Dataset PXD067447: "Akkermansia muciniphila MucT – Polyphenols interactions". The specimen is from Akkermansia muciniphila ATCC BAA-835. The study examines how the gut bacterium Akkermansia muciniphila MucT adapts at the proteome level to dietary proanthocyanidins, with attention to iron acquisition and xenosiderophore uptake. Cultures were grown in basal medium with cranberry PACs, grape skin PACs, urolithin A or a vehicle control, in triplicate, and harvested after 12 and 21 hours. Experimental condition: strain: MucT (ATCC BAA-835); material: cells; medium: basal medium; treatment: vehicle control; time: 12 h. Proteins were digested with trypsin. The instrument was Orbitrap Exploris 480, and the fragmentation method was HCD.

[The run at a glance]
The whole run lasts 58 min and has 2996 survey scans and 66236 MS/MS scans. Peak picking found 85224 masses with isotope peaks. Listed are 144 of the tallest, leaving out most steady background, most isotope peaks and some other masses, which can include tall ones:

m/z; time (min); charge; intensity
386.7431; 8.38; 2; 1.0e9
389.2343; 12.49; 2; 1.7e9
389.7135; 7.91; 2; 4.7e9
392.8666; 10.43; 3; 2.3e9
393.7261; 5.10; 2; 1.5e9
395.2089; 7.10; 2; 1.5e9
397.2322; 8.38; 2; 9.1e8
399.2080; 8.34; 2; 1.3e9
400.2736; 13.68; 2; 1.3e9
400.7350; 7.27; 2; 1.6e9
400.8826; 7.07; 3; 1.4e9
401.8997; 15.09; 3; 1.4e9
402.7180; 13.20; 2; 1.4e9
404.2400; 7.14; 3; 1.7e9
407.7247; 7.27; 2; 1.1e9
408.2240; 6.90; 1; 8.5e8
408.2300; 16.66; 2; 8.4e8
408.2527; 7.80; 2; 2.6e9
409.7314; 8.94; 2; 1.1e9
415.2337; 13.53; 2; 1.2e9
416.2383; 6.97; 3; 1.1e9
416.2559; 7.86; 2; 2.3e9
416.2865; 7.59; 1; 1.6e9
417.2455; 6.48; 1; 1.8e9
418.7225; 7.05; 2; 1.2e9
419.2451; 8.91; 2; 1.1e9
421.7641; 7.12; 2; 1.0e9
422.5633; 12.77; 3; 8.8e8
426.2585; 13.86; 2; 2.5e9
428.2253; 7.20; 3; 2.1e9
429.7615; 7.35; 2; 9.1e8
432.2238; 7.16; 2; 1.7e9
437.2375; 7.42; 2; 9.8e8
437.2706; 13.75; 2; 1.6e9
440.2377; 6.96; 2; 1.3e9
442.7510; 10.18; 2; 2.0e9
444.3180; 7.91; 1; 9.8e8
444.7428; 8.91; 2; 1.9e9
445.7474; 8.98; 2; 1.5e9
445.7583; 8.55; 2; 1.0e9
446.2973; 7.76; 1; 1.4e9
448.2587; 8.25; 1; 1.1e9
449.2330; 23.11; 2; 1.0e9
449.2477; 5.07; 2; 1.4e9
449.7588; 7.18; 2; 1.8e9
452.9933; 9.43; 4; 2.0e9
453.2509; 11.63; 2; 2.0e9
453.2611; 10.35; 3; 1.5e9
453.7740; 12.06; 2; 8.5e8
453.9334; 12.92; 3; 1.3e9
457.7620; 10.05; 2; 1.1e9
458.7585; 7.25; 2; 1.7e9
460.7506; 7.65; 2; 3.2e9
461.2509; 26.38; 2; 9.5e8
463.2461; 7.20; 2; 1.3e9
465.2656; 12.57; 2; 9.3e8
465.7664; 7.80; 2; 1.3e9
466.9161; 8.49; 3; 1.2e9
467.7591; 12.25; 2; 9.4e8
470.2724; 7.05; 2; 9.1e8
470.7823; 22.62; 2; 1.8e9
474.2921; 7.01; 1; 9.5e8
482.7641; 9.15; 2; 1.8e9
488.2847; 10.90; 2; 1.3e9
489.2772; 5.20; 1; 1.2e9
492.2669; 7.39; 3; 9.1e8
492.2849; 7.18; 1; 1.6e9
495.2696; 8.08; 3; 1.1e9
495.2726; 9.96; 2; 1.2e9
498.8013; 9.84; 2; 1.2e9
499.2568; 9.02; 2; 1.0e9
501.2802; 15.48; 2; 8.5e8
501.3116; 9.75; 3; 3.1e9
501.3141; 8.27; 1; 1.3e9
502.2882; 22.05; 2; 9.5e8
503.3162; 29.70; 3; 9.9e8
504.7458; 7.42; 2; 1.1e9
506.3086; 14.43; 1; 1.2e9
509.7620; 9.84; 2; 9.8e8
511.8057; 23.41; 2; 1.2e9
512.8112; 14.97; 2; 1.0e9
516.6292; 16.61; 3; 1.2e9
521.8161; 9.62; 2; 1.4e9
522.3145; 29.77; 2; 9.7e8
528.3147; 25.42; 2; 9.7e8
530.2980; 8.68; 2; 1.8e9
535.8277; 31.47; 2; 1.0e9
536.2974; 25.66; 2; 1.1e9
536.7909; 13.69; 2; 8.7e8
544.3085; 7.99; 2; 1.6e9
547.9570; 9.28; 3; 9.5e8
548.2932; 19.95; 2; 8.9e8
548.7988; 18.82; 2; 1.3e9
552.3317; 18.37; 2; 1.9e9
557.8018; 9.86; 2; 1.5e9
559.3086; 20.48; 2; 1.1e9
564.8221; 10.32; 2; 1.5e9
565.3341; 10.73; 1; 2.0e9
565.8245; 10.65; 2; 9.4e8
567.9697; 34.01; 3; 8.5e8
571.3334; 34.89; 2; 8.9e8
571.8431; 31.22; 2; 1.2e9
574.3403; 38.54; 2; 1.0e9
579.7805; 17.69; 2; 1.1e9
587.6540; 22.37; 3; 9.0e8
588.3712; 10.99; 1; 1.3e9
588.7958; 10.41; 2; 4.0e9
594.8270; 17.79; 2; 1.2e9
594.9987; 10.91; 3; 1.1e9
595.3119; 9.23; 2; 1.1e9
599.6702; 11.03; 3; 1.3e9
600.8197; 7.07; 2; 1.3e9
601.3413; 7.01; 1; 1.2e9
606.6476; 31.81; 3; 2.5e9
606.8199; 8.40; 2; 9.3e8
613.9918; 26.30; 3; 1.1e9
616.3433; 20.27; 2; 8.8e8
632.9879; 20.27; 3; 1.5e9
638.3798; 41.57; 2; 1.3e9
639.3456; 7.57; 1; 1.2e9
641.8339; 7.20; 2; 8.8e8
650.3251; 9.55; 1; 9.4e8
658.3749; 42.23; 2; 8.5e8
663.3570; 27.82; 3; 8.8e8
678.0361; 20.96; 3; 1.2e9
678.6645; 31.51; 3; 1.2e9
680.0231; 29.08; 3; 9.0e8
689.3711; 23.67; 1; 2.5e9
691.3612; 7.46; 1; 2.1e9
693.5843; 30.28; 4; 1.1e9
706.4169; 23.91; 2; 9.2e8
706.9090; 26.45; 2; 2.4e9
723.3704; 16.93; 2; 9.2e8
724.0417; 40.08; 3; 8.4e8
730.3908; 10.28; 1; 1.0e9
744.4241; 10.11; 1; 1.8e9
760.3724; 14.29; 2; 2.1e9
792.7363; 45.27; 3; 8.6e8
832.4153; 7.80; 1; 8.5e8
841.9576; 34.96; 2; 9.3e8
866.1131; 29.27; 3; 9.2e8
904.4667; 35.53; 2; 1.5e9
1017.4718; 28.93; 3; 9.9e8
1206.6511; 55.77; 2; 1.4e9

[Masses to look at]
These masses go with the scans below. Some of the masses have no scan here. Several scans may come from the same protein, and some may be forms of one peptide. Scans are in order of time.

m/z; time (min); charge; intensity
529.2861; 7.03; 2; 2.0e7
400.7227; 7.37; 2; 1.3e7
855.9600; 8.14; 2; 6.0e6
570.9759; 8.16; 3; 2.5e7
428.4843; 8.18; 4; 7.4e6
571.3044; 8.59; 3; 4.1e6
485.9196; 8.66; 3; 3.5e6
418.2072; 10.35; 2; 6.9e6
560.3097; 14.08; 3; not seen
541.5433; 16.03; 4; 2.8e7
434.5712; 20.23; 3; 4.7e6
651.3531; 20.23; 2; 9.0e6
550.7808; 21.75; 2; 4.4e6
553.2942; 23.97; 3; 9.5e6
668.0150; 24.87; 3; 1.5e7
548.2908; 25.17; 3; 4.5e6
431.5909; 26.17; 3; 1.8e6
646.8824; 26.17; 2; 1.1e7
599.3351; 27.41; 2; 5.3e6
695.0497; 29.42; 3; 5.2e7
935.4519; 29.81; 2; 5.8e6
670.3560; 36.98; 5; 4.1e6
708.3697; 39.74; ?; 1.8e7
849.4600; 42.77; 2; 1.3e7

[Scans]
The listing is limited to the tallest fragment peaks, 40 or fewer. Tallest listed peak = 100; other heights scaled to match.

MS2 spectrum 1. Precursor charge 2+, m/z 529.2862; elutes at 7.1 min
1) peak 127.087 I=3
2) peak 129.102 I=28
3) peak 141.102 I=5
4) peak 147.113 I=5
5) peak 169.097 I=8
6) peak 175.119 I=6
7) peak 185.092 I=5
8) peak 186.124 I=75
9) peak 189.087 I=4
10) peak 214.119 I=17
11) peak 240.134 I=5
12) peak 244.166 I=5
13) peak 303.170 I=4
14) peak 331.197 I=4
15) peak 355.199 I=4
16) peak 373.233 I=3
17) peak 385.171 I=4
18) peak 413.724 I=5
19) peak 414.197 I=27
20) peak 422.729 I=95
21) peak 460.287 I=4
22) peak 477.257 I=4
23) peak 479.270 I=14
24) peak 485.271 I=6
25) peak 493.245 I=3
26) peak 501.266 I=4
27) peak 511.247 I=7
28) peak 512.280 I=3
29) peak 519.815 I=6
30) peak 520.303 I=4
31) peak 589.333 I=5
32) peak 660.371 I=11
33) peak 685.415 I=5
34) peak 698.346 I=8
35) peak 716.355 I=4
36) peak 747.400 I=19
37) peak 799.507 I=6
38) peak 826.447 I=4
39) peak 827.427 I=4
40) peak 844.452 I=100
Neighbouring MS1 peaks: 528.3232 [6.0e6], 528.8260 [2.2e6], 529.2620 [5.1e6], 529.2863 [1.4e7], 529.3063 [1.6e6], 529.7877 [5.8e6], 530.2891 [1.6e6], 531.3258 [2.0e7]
Candidate sequences:
1. NVPSAEANKK - 0.99
Fragment annotation: 129.102 = y1-H2O, 147.113 = y1, 185.092 = PS internal, 186.124 = a2, 214.119 = b2, 355.199 = VPSA internal, 385.171 = PSAE internal, 413.724 = y8-H2O++, 422.729 = y8++, 460.287 = y4, 589.333 = y5, 660.371 = y6, 747.400 = y7, 826.447 = y8-H2O, 827.427 = y8-NH3, 844.452 = y8

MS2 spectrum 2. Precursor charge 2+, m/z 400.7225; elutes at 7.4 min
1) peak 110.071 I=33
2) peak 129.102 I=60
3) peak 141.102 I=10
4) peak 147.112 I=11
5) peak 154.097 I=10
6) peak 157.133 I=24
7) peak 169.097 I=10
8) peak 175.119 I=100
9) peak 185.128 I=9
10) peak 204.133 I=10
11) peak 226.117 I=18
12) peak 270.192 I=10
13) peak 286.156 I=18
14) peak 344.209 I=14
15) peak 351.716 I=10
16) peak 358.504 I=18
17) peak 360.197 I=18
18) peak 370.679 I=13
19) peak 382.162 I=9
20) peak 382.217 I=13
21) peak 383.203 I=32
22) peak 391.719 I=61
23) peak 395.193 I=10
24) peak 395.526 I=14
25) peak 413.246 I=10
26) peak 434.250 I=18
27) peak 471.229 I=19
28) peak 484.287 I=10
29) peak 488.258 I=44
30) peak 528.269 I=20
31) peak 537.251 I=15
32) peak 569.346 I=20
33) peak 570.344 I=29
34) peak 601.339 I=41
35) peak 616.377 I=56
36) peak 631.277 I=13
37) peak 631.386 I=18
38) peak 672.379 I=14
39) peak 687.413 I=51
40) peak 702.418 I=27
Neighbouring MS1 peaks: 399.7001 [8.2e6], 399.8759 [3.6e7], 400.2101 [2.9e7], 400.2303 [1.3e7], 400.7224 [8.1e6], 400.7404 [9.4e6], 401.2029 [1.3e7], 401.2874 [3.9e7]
Candidate sequences:
1. QAIQNAR - 0.99
Fragment annotation: 175.119 = y1, 360.197 = y3, 391.719 = p-H2O++, 471.229 = y4-NH3, 488.258 = y4, 601.339 = y5, 672.379 = y6

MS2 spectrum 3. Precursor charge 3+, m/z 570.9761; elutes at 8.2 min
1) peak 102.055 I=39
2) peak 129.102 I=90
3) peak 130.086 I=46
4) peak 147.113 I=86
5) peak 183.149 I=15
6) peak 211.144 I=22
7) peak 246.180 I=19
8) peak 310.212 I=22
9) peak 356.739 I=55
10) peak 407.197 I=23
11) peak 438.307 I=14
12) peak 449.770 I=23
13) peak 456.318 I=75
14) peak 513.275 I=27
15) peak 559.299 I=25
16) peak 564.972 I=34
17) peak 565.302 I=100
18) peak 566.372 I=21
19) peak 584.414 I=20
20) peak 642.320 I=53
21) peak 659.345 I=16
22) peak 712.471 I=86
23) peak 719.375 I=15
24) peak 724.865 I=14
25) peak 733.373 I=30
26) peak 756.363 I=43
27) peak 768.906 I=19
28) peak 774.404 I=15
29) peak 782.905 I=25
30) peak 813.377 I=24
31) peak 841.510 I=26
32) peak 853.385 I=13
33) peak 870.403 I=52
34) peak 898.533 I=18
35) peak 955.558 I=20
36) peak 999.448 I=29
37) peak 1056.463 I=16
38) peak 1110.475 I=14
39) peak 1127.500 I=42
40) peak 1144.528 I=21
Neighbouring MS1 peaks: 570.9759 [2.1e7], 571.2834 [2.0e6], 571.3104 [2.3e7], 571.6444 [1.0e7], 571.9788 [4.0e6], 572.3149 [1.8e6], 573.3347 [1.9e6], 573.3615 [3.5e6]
Candidate sequences:
1. VREQENGGEGAKPLVK - 0.99
Fragment annotation: 102.055 = immonium E, 129.102 = y1-H2O, 130.086 = y1-NH3, 147.113 = y1, 183.149 = PL-CO internal, 211.144 = PL internal, 246.180 = y2, 310.212 = PLV internal, 356.739 = y7++, 407.197 = b7++, 438.307 = y4-H2O, 449.770 = y9++, 456.318 = y4, 513.275 = b4, 564.972 = p-H2O+++, 565.302 = p-NH3+++, 584.414 = y5, 642.320 = b5, 712.471 = y7, 719.375 = y14-H2O++, 724.865 = b14-NH3++, 733.373 = b14++, 756.363 = b6, 774.404 = b15-NH3++, 782.905 = b15++, 813.377 = b7, 841.510 = y8, 853.385 = b8-NH3, 870.403 = b8, 898.533 = y9, 955.558 = y10, 999.448 = b9, 1056.463 = b10, 1110.475 = b11-NH3, 1127.500 = b11

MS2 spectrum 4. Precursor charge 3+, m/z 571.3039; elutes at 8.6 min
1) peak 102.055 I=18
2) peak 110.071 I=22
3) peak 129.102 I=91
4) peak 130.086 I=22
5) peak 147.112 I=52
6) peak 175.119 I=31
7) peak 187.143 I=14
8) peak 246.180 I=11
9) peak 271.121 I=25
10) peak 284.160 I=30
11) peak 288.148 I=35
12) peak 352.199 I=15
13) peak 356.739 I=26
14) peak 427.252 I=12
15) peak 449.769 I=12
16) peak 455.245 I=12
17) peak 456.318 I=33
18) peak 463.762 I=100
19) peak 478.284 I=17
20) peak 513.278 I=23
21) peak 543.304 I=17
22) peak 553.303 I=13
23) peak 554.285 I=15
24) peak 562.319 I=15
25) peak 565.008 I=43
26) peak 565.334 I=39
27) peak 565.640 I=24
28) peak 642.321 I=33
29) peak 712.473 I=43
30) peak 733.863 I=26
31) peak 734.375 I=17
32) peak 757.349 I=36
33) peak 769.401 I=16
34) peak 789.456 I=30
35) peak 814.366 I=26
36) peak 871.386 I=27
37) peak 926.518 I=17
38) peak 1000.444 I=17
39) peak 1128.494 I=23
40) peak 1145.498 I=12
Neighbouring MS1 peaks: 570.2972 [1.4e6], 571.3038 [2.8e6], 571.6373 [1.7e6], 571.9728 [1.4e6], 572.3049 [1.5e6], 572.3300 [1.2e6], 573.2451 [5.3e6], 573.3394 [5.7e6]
Compared with scan 3, the neutral mass is about 0.98 Da heavier. The peaks in common include scan 3's b4, b5, y1, y2, y4, y7, y7++ and y9++. Moved by the same mass: scan 3's b6 to 757.349, b7 to 814.366, b8 to 871.386, b9 to 1000.444, b11 to 1128.494.
Candidate sequences:
1. VREQEN(+0.98)GGEGAKPLVK - 0.99
Fragment annotation: 102.055 = immonium E, 129.102 = y1-H2O, 130.086 = y1-NH3, 147.112 = y1, 246.180 = y2, 356.739 = y7++, 449.769 = y9++, 456.318 = y4, 478.284 = y10++, 513.278 = b4, 642.321 = b5, 712.473 = y7, 733.863 = b14++, 757.349 = b6, 814.366 = b7, 871.386 = b8, 1000.444 = b9, 1128.494 = b11

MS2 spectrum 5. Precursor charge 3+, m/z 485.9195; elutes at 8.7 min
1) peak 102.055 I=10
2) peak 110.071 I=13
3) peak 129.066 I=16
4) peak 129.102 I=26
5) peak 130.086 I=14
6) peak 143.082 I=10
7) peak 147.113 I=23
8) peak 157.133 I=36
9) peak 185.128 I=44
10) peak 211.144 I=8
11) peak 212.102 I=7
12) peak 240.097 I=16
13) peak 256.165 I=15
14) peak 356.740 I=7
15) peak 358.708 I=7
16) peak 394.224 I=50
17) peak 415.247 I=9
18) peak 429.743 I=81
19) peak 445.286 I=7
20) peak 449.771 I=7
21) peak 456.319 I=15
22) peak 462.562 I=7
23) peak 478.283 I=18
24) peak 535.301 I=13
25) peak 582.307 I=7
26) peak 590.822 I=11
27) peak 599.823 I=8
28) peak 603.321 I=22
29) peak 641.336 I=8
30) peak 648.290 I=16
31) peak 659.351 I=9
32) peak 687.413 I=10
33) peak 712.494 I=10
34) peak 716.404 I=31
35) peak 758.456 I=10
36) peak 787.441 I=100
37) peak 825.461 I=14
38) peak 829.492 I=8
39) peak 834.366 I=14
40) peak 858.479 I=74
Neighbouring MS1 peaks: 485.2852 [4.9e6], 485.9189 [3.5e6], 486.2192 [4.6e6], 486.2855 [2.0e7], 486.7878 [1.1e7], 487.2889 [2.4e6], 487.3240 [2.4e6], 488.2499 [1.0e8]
Against scan 3, this peptide measures about 255.17 Da lighter. The peaks in common include that scan's y1, y4, y7++ and y9++.
Candidate sequences:
1. EQENGGEGAKPLVK - 0.99
Fragment annotation: 102.055 = a1, 129.102 = y1-H2O, 130.086 = y1-NH3, 147.113 = y1, 240.097 = b2-H2O, 356.740 = y7++, 449.771 = y9++, 456.319 = y4, 478.283 = y10++, 535.301 = y11++, 590.822 = y12-H2O++, 599.823 = y12++
Apparently also in the isolation window: AAAAELAARK, charge 2, m/z 486.29; its peaks: 143.082 = b2, 445.286 = y4, 687.413 = y6, 758.456 = y7, 825.461 = b9, 829.492 = y8

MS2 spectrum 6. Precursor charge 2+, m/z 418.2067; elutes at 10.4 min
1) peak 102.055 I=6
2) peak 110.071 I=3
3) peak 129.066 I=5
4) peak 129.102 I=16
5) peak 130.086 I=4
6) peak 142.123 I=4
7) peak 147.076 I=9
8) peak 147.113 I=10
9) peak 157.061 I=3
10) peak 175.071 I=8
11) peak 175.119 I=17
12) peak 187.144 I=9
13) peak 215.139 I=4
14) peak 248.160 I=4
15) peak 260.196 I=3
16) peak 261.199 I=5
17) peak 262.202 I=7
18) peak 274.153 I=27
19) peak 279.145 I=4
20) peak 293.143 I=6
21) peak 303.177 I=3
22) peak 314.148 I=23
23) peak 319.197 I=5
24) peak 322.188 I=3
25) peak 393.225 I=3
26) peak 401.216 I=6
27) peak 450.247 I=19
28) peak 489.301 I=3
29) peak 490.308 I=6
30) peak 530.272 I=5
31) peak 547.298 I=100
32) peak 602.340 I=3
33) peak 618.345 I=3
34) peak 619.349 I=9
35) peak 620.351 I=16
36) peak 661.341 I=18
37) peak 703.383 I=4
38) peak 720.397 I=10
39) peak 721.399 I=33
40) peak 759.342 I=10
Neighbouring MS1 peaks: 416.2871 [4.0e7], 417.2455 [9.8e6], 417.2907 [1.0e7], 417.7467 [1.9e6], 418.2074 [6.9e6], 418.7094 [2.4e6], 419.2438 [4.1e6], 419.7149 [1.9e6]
Candidate sequences:
1. SSNPGAFR - 0.99
Fragment annotation: 129.066 = GA internal, 147.076 = a2, 157.061 = b2-H2O, 175.071 = b2, 175.119 = y1, 274.153 = y5++, 322.188 = y2, 393.225 = y3, 450.247 = y4, 530.272 = y5-NH3, 547.298 = y5, 661.341 = y6

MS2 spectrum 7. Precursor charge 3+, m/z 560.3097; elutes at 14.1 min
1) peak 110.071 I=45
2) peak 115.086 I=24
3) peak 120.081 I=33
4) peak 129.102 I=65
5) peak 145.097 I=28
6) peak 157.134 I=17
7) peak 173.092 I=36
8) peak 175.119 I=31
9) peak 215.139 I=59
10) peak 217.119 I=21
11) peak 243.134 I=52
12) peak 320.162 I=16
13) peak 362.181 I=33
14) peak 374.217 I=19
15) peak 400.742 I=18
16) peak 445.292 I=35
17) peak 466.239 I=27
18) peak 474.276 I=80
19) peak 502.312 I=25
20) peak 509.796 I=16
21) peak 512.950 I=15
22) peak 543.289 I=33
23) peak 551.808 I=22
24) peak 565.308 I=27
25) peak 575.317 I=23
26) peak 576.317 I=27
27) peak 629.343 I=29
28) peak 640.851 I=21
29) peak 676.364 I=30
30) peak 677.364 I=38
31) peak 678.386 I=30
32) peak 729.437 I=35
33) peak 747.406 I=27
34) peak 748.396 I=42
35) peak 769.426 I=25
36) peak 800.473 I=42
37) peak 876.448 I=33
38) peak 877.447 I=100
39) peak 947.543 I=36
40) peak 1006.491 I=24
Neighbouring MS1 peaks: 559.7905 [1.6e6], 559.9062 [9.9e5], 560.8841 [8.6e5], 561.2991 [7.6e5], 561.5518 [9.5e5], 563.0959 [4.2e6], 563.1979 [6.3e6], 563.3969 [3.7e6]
Candidate sequences:
1. AATDKEKEKLVSGFR - 0.90
Fragment annotation: 115.086 = a2, 120.081 = immonium F, 175.119 = y1, 362.181 = y3-NH3, 466.239 = y4, 512.950 = y13+++, 565.308 = y5, 678.386 = y6

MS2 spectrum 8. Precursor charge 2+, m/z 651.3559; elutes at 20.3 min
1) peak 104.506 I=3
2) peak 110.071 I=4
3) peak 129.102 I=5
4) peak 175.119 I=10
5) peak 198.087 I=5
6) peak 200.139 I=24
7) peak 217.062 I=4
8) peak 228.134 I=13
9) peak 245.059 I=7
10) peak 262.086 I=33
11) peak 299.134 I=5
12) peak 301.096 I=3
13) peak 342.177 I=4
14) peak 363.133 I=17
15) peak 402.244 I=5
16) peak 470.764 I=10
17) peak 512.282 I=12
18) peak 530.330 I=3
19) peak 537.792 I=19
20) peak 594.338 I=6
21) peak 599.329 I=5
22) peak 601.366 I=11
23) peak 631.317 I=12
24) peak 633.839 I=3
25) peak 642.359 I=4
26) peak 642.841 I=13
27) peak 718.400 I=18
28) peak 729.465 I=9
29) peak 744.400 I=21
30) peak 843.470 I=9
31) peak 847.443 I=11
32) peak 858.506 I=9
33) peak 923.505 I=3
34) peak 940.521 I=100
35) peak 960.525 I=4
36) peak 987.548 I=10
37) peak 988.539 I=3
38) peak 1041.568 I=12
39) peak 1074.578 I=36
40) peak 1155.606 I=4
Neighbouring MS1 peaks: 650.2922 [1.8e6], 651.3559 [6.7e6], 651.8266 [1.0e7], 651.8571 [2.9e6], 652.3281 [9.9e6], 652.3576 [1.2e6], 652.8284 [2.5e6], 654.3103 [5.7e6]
Candidate sequences:
1. NLSEEKAELLR - 0.99
Fragment annotation: 175.119 = y1, 200.139 = a2, 228.134 = b2, 530.330 = y4, 537.792 = y9++, 594.338 = y10++, 601.366 = y5, 642.841 = p-NH3++, 729.465 = y6, 858.506 = y7, 987.548 = y8, 1074.578 = y9

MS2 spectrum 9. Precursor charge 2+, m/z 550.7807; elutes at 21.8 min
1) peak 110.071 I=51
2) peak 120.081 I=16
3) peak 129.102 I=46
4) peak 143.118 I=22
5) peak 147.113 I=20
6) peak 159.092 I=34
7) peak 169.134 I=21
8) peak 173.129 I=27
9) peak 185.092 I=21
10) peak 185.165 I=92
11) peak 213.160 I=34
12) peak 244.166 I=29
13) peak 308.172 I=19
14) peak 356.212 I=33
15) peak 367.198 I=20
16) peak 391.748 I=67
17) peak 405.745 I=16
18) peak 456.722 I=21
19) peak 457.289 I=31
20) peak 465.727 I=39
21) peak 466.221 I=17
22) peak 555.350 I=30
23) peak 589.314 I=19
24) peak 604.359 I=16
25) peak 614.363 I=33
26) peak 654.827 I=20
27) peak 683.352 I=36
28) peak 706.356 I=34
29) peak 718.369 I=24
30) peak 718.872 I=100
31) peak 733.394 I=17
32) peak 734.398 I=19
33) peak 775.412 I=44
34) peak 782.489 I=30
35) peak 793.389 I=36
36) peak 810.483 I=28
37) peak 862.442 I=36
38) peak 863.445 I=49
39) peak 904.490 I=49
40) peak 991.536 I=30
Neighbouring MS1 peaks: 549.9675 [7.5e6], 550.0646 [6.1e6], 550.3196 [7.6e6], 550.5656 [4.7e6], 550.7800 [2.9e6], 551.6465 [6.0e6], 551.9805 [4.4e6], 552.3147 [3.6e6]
Candidate sequences:
1. AVHSPFWEK - 0.99
Fragment annotation: 110.071 = immonium H, 120.081 = immonium F, 129.102 = y1-H2O, 143.118 = a2, 147.113 = y1, 159.092 = immonium W, 308.172 = b3, 456.722 = y7-H2O++, 465.727 = y7++, 706.356 = y5, 793.389 = y6
Apparently also in the isolation window: VLASTWKEEFPGRK, charge 3, m/z 549.97; its peaks: 213.160 = b2, 457.289 = y4, 604.359 = y5, 733.394 = y6, 862.442 = y7

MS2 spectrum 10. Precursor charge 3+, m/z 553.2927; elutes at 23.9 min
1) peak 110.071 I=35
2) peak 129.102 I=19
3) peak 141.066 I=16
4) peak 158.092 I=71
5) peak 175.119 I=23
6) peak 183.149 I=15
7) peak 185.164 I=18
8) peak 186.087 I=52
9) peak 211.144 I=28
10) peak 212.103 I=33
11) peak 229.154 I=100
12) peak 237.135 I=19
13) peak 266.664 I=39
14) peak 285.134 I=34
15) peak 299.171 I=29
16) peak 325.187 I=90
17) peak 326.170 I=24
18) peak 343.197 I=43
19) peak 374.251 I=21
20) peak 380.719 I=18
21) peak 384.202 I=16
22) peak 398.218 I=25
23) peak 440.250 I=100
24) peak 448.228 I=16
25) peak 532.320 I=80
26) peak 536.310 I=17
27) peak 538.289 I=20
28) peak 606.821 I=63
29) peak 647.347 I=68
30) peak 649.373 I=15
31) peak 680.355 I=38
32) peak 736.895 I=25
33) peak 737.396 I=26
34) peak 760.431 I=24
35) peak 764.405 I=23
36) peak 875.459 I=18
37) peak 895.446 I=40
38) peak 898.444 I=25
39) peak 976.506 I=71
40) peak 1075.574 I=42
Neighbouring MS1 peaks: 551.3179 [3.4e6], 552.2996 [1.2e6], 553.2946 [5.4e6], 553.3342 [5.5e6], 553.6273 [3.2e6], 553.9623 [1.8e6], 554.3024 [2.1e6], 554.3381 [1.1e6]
Candidate sequences:
1. NALFHVTDLDGTAKR - 0.99
Fragment annotation: 110.071 = immonium H, 158.092 = a2, 175.119 = y1, 186.087 = b2, 237.135 = HV internal, 266.664 = y5++, 285.134 = FH internal, 299.171 = b3, 374.251 = y3, 380.719 = y7++, 384.202 = FHV internal, 398.218 = LFH internal, 532.320 = y5, 538.289 = y10++, 606.821 = y11++, 647.347 = y6, 680.355 = y12++, 736.895 = y13++, 737.396 = y13++ isotope, 760.431 = y7, 875.459 = y8, 898.444 = b8, 976.506 = y9, 1075.574 = y10

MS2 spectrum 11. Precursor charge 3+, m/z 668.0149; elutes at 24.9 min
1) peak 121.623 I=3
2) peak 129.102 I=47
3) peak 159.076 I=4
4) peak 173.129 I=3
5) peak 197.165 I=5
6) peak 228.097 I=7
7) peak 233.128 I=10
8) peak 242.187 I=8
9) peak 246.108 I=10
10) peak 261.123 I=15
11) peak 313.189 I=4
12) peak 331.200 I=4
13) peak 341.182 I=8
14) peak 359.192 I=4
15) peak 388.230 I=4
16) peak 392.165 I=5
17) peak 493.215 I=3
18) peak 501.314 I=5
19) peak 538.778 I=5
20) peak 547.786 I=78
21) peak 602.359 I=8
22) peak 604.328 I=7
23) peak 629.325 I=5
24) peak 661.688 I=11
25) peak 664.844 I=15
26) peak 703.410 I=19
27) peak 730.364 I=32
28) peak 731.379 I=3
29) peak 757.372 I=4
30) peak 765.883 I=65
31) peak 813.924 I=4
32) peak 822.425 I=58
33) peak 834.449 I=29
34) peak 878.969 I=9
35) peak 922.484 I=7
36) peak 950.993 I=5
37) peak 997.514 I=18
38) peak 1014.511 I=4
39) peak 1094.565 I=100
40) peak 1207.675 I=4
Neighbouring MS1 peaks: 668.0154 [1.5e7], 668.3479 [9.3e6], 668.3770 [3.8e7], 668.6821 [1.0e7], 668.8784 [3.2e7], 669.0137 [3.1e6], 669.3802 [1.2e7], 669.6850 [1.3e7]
Candidate sequences:
1. TGSILAMASRPHYNLNTR - 0.99
Fragment annotation: 159.076 = b2, 228.097 = b3-H2O, 246.108 = b3, 331.200 = a4, 341.182 = b4-H2O, 359.192 = b4, 629.325 = y10++, 664.844 = y11++, 730.364 = y12++, 757.372 = y13-NH3++, 765.883 = y13++, 822.425 = y14++, 878.969 = y15++, 922.484 = y16++, 950.993 = y17++, 1014.511 = y8
Apparently also in the isolation window: KIPYMTTIAAAR, charge 2, m/z 668.38; its peaks: 242.187 = b2, 388.230 = y4, 501.314 = y5, 602.359 = y6, 703.410 = y7, 834.449 = y8, 997.514 = y9, 1094.565 = y10

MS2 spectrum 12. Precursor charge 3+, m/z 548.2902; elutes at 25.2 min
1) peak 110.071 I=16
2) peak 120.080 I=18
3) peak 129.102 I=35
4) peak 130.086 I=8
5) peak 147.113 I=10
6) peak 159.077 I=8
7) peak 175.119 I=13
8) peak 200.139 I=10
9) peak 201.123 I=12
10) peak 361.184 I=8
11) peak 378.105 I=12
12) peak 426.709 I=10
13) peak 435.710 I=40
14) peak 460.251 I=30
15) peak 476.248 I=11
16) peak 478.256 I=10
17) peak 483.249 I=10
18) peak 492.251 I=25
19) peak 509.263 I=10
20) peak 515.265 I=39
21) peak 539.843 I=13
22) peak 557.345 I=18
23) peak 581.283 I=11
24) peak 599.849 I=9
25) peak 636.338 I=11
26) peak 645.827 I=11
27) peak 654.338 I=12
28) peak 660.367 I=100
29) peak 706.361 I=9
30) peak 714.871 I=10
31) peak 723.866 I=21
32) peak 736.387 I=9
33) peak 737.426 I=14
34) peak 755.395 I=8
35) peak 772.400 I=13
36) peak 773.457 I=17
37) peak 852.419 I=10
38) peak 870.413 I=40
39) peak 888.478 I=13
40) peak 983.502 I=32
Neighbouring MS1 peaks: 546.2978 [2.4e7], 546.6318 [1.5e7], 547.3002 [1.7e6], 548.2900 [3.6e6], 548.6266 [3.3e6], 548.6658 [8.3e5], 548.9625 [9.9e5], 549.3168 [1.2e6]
Candidate sequences:
1. MKHASVTDLLSVREG - 0.90
Fragment annotation: 110.071 = immonium H, 159.077 = AS internal, 201.123 = VT internal, 361.184 = y3, 426.709 = b8-H2O++, 435.710 = b8++, 460.251 = y4, 483.249 = b9-H2O++, 492.251 = b9++, 654.338 = b6, 660.367 = y6, 773.457 = y7, 870.413 = b8, 888.478 = y8, 983.502 = b9

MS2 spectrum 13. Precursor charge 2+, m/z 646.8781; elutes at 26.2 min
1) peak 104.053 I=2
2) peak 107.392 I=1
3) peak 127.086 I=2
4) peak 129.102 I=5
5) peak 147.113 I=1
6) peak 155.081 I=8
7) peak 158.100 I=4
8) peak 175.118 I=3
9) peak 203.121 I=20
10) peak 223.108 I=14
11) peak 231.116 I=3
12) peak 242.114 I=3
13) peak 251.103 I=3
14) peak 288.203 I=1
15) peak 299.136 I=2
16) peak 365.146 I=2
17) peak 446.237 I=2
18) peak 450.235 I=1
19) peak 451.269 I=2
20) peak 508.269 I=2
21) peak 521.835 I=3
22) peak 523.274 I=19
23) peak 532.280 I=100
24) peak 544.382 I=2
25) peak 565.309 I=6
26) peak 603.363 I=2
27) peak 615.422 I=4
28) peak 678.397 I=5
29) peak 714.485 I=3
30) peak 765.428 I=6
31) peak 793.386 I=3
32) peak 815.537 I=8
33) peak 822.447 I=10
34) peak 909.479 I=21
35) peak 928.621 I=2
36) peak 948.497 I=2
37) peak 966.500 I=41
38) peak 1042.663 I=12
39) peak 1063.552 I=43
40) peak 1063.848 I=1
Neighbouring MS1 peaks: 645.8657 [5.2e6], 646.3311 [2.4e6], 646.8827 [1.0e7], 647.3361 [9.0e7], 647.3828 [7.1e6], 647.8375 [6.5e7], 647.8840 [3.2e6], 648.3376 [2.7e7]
Candidate sequences:
1. SYGGLTVAGVLKK - 0.90
Fragment annotation: 129.102 = y1-H2O, 147.113 = y1, 223.108 = a2, 251.103 = b2, 365.146 = b4, 521.835 = y11++, 544.382 = y5, 603.363 = y12++, 615.422 = y6, 714.485 = y7, 815.537 = y8, 928.621 = y9, 1042.663 = y11
Apparently also in the isolation window: MVPGSGSINYLR, charge 2, m/z 647.33; its peaks: 175.118 = y1, 231.116 = b2, 288.203 = y2, 451.269 = y3, 565.309 = y4, 678.397 = y5, 765.428 = y6, 822.447 = y7, 909.479 = y8, 966.500 = y9, 1063.552 = y10

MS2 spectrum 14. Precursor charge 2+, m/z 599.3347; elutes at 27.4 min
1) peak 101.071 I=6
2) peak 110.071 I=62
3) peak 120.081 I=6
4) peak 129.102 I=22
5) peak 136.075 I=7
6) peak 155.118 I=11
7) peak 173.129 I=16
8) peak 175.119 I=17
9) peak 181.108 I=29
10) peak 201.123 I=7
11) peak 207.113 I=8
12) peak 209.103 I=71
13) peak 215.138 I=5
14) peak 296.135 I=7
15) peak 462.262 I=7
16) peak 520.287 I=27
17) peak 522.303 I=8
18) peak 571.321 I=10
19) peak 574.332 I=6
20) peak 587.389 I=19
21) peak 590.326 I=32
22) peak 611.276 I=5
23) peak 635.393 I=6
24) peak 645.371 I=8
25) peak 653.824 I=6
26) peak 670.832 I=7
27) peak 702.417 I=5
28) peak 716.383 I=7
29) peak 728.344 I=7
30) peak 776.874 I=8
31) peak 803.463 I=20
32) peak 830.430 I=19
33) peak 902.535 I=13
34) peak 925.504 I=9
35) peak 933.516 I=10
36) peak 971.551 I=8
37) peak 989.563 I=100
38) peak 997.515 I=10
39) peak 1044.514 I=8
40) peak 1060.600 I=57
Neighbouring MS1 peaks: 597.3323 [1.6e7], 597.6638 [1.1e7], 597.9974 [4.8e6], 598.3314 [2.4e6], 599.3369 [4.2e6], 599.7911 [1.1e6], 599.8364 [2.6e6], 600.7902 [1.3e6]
Candidate sequences:
1. HASVTDLLSVR - 0.99
Fragment annotation: 110.071 = immonium H, 173.129 = VT-CO internal, 175.119 = y1, 181.108 = a2, 201.123 = VT internal, 209.103 = b2, 296.135 = b3, 587.389 = y5, 590.326 = p-H2O++, 611.276 = b6, 702.417 = y6, 803.463 = y7, 902.535 = y8, 971.551 = y9-H2O, 989.563 = y9, 1060.600 = y10

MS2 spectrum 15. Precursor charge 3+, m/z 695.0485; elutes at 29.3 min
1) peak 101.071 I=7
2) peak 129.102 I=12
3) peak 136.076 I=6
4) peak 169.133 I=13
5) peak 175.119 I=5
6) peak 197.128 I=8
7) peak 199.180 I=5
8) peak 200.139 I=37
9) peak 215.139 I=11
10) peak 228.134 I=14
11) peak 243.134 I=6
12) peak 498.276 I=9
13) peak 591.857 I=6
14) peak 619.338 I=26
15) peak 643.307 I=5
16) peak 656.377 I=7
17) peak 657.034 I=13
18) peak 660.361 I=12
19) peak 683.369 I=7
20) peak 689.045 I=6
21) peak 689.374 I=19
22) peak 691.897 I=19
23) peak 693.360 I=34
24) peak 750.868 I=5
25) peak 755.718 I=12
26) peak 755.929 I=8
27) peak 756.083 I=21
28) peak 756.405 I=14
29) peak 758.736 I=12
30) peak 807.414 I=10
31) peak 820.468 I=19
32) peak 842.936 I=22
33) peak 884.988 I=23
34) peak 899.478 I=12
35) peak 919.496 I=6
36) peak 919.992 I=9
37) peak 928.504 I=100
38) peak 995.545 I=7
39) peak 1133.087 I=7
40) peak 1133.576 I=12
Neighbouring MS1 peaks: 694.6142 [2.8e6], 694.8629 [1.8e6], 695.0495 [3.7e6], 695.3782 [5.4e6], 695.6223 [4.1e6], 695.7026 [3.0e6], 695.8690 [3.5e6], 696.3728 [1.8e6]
Compared with scan 8, this peptide measures about 781.43 Da heavier. Shared peaks include scan 8's b2 and y1. Shifted by that mass, divided by the ion's charge: scan 8's y9++ to 928.504 (y16++ here).
Candidate sequences:
1. NLSEEKAELLRQAIQNAR - 0.90
Fragment annotation: 101.071 = immonium Q, 175.119 = y1, 200.139 = a2, 215.139 = EL-CO internal, 228.134 = b2, 243.134 = EL internal, 591.857 = y10++, 619.338 = y16+++, 656.377 = y11++, 657.034 = y17+++, 689.045 = p-H2O+++, 689.374 = p-NH3+++, 691.897 = y12++, 820.468 = y14++, 884.988 = y15++, 919.496 = b16++, 919.992 = y16-NH3++, 928.504 = y16++

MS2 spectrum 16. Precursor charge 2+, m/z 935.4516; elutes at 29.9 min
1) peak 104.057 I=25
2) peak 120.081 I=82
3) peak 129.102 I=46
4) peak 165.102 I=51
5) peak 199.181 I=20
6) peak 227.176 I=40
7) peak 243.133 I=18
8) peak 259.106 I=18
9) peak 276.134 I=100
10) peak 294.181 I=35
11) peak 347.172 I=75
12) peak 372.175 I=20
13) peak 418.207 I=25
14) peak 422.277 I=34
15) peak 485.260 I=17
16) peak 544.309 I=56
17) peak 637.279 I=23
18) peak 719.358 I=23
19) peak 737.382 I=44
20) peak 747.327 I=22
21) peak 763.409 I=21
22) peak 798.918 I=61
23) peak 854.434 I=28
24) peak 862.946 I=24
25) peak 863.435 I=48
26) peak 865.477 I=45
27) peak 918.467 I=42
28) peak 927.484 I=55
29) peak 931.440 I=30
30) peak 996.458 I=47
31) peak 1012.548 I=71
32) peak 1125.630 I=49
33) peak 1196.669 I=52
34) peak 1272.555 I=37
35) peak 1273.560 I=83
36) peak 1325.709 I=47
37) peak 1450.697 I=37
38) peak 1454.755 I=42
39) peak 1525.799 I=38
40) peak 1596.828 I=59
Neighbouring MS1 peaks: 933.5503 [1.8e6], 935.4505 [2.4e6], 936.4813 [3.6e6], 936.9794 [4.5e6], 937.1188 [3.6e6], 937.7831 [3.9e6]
Candidate sequences:
1. ILLEEPEDGPEGVDMAR - 0.60
Fragment annotation: 199.181 = a2, 227.176 = b2, 931.440 = y9, 1272.555 = y12

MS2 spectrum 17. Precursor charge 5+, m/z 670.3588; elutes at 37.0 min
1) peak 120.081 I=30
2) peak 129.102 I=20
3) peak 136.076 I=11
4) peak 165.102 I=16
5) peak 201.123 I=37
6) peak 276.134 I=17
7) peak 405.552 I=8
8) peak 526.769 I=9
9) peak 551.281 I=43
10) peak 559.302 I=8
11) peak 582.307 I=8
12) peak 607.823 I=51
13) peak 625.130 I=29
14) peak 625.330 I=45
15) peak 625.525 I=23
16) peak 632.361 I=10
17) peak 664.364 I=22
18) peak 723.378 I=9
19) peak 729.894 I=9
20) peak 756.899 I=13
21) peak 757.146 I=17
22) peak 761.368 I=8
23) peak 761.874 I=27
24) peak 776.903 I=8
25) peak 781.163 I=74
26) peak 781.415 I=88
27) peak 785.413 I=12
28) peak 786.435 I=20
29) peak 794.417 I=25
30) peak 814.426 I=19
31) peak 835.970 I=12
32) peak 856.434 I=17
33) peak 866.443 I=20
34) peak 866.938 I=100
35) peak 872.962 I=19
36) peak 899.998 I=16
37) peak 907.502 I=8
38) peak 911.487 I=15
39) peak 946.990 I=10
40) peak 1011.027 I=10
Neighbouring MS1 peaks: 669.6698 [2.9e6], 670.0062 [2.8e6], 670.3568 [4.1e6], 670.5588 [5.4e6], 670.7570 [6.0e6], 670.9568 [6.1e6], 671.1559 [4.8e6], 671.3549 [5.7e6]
Candidate sequences:
1. DSGPRPIALSGLEKQLDDQLLGHNGIREYR - 0.90
Fragment annotation: 136.076 = immonium Y, 405.552 = y10+++, 551.281 = y9++, 607.823 = y10++, 664.364 = y11++, 723.378 = b7, 776.903 = y13-H2O++, 785.413 = y20+++, 794.417 = b8, 814.426 = b23+++, 907.502 = b9, 946.990 = b18++, 1011.027 = b19++

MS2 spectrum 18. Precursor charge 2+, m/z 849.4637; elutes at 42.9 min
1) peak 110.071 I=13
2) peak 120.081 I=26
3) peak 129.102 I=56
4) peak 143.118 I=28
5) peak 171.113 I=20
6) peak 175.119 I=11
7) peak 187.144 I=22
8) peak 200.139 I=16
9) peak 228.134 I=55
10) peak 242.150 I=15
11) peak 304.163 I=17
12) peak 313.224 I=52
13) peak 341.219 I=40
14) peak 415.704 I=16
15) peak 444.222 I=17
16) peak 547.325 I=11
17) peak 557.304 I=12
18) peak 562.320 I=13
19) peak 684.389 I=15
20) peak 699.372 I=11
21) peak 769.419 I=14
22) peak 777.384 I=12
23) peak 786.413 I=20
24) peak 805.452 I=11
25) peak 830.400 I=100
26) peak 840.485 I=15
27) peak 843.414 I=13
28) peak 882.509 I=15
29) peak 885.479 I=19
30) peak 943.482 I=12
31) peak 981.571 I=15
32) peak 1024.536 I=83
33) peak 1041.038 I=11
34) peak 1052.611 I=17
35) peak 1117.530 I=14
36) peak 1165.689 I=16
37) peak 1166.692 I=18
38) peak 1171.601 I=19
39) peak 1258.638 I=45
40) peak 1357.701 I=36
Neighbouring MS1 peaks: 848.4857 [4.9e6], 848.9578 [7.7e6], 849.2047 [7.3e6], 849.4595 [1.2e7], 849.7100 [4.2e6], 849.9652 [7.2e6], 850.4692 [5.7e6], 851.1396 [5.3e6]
Candidate sequences:
1. VAGIVSFPGWHWLTK - 0.99
Fragment annotation: 110.071 = immonium H, 120.081 = immonium F, 129.102 = y1-H2O, 143.118 = a2, 171.113 = b2, 200.139 = a3, 228.134 = b3, 242.150 = AGI internal, 313.224 = a4, 341.219 = b4, 547.325 = y4, 684.389 = y5, 777.384 = PGWHWL internal, 1024.536 = y8, 1171.601 = y9, 1258.638 = y10, 1357.701 = y11

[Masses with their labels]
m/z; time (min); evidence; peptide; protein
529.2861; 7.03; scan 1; NVPSAEANKK; Peptidoglycan glycosyltransferase (B2UPL2)
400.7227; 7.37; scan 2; QAIQNAR; Peptidoglycan glycosyltransferase (B2UPL2)
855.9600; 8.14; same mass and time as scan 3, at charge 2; VREQENGGEGAKPLVK; FtsX-like permease family protein (B2UMW7)
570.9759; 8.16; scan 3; VREQENGGEGAKPLVK; FtsX-like permease family protein (B2UMW7)
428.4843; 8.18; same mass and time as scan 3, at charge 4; VREQENGGEGAKPLVK; FtsX-like permease family protein (B2UMW7)
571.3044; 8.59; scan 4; VREQEN(+0.98)GGEGAKPLVK; FtsX-like permease family protein (B2UMW7)
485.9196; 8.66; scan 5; EQENGGEGAKPLVK; FtsX-like permease family protein (B2UMW7)
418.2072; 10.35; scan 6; SSNPGAFR; Peptidoglycan glycosyltransferase (B2UPL2)
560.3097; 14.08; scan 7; AATDKEKEKLVSGFR; Peptidoglycan glycosyltransferase (B2UPL2)
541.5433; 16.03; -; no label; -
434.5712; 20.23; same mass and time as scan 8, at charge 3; NLSEEKAELLR; Peptidoglycan glycosyltransferase (B2UPL2)
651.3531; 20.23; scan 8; NLSEEKAELLR; Peptidoglycan glycosyltransferase (B2UPL2)
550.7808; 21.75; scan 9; AVHSPFWEK; Peptidoglycan glycosyltransferase (B2UPL2)
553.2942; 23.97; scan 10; NALFHVTDLDGTAKR; Peptidoglycan glycosyltransferase (B2UPL2)
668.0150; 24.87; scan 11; TGSILAMASRPHYNLNTR; Peptidoglycan glycosyltransferase (B2UPL2)
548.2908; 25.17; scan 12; MKHASVTDLLSVREG; FtsX-like permease family protein (B2UMW7)
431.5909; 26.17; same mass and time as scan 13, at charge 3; SYGGLTVAGVLKK; Peptidoglycan glycosyltransferase (B2UPL2)
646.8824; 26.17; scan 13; SYGGLTVAGVLKK; Peptidoglycan glycosyltransferase (B2UPL2)
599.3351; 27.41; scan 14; HASVTDLLSVR; FtsX-like permease family protein (B2UMW7)
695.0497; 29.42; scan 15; NLSEEKAELLRQAIQNAR; Peptidoglycan glycosyltransferase (B2UPL2)
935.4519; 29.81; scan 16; ILLEEPEDGPEGVDMAR (uncertain); Peptidoglycan glycosyltransferase (B2UPL2), if the peptide is right
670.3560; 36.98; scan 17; DSGPRPIALSGLEKQLDDQLLGHNGIREYR; Peptidoglycan glycosyltransferase (B2UPL2)
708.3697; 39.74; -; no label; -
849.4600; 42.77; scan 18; VAGIVSFPGWHWLTK; FtsX-like permease family protein (B2UMW7)

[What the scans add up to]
- Scans 1, 2, 6, 7, 8, 9, 10, 11, 13, 15 and 17: 11 peptides of Peptidoglycan glycosyltransferase (Amuc_0652, B2UPL2). These scans cover residues 102-125, 222-239, 271-300, 365-382, 443-463, 574-588 and 674-683 of its 699 residues. Scan 16 may belong here too.
- Scans 3, 4, 5, 12, 14 and 18: 5 peptides of FtsX-like permease family protein (Amuc_0334, B2UMW7). These scans cover residues 697-711, 771-786 and 927-941 of its 941 residues.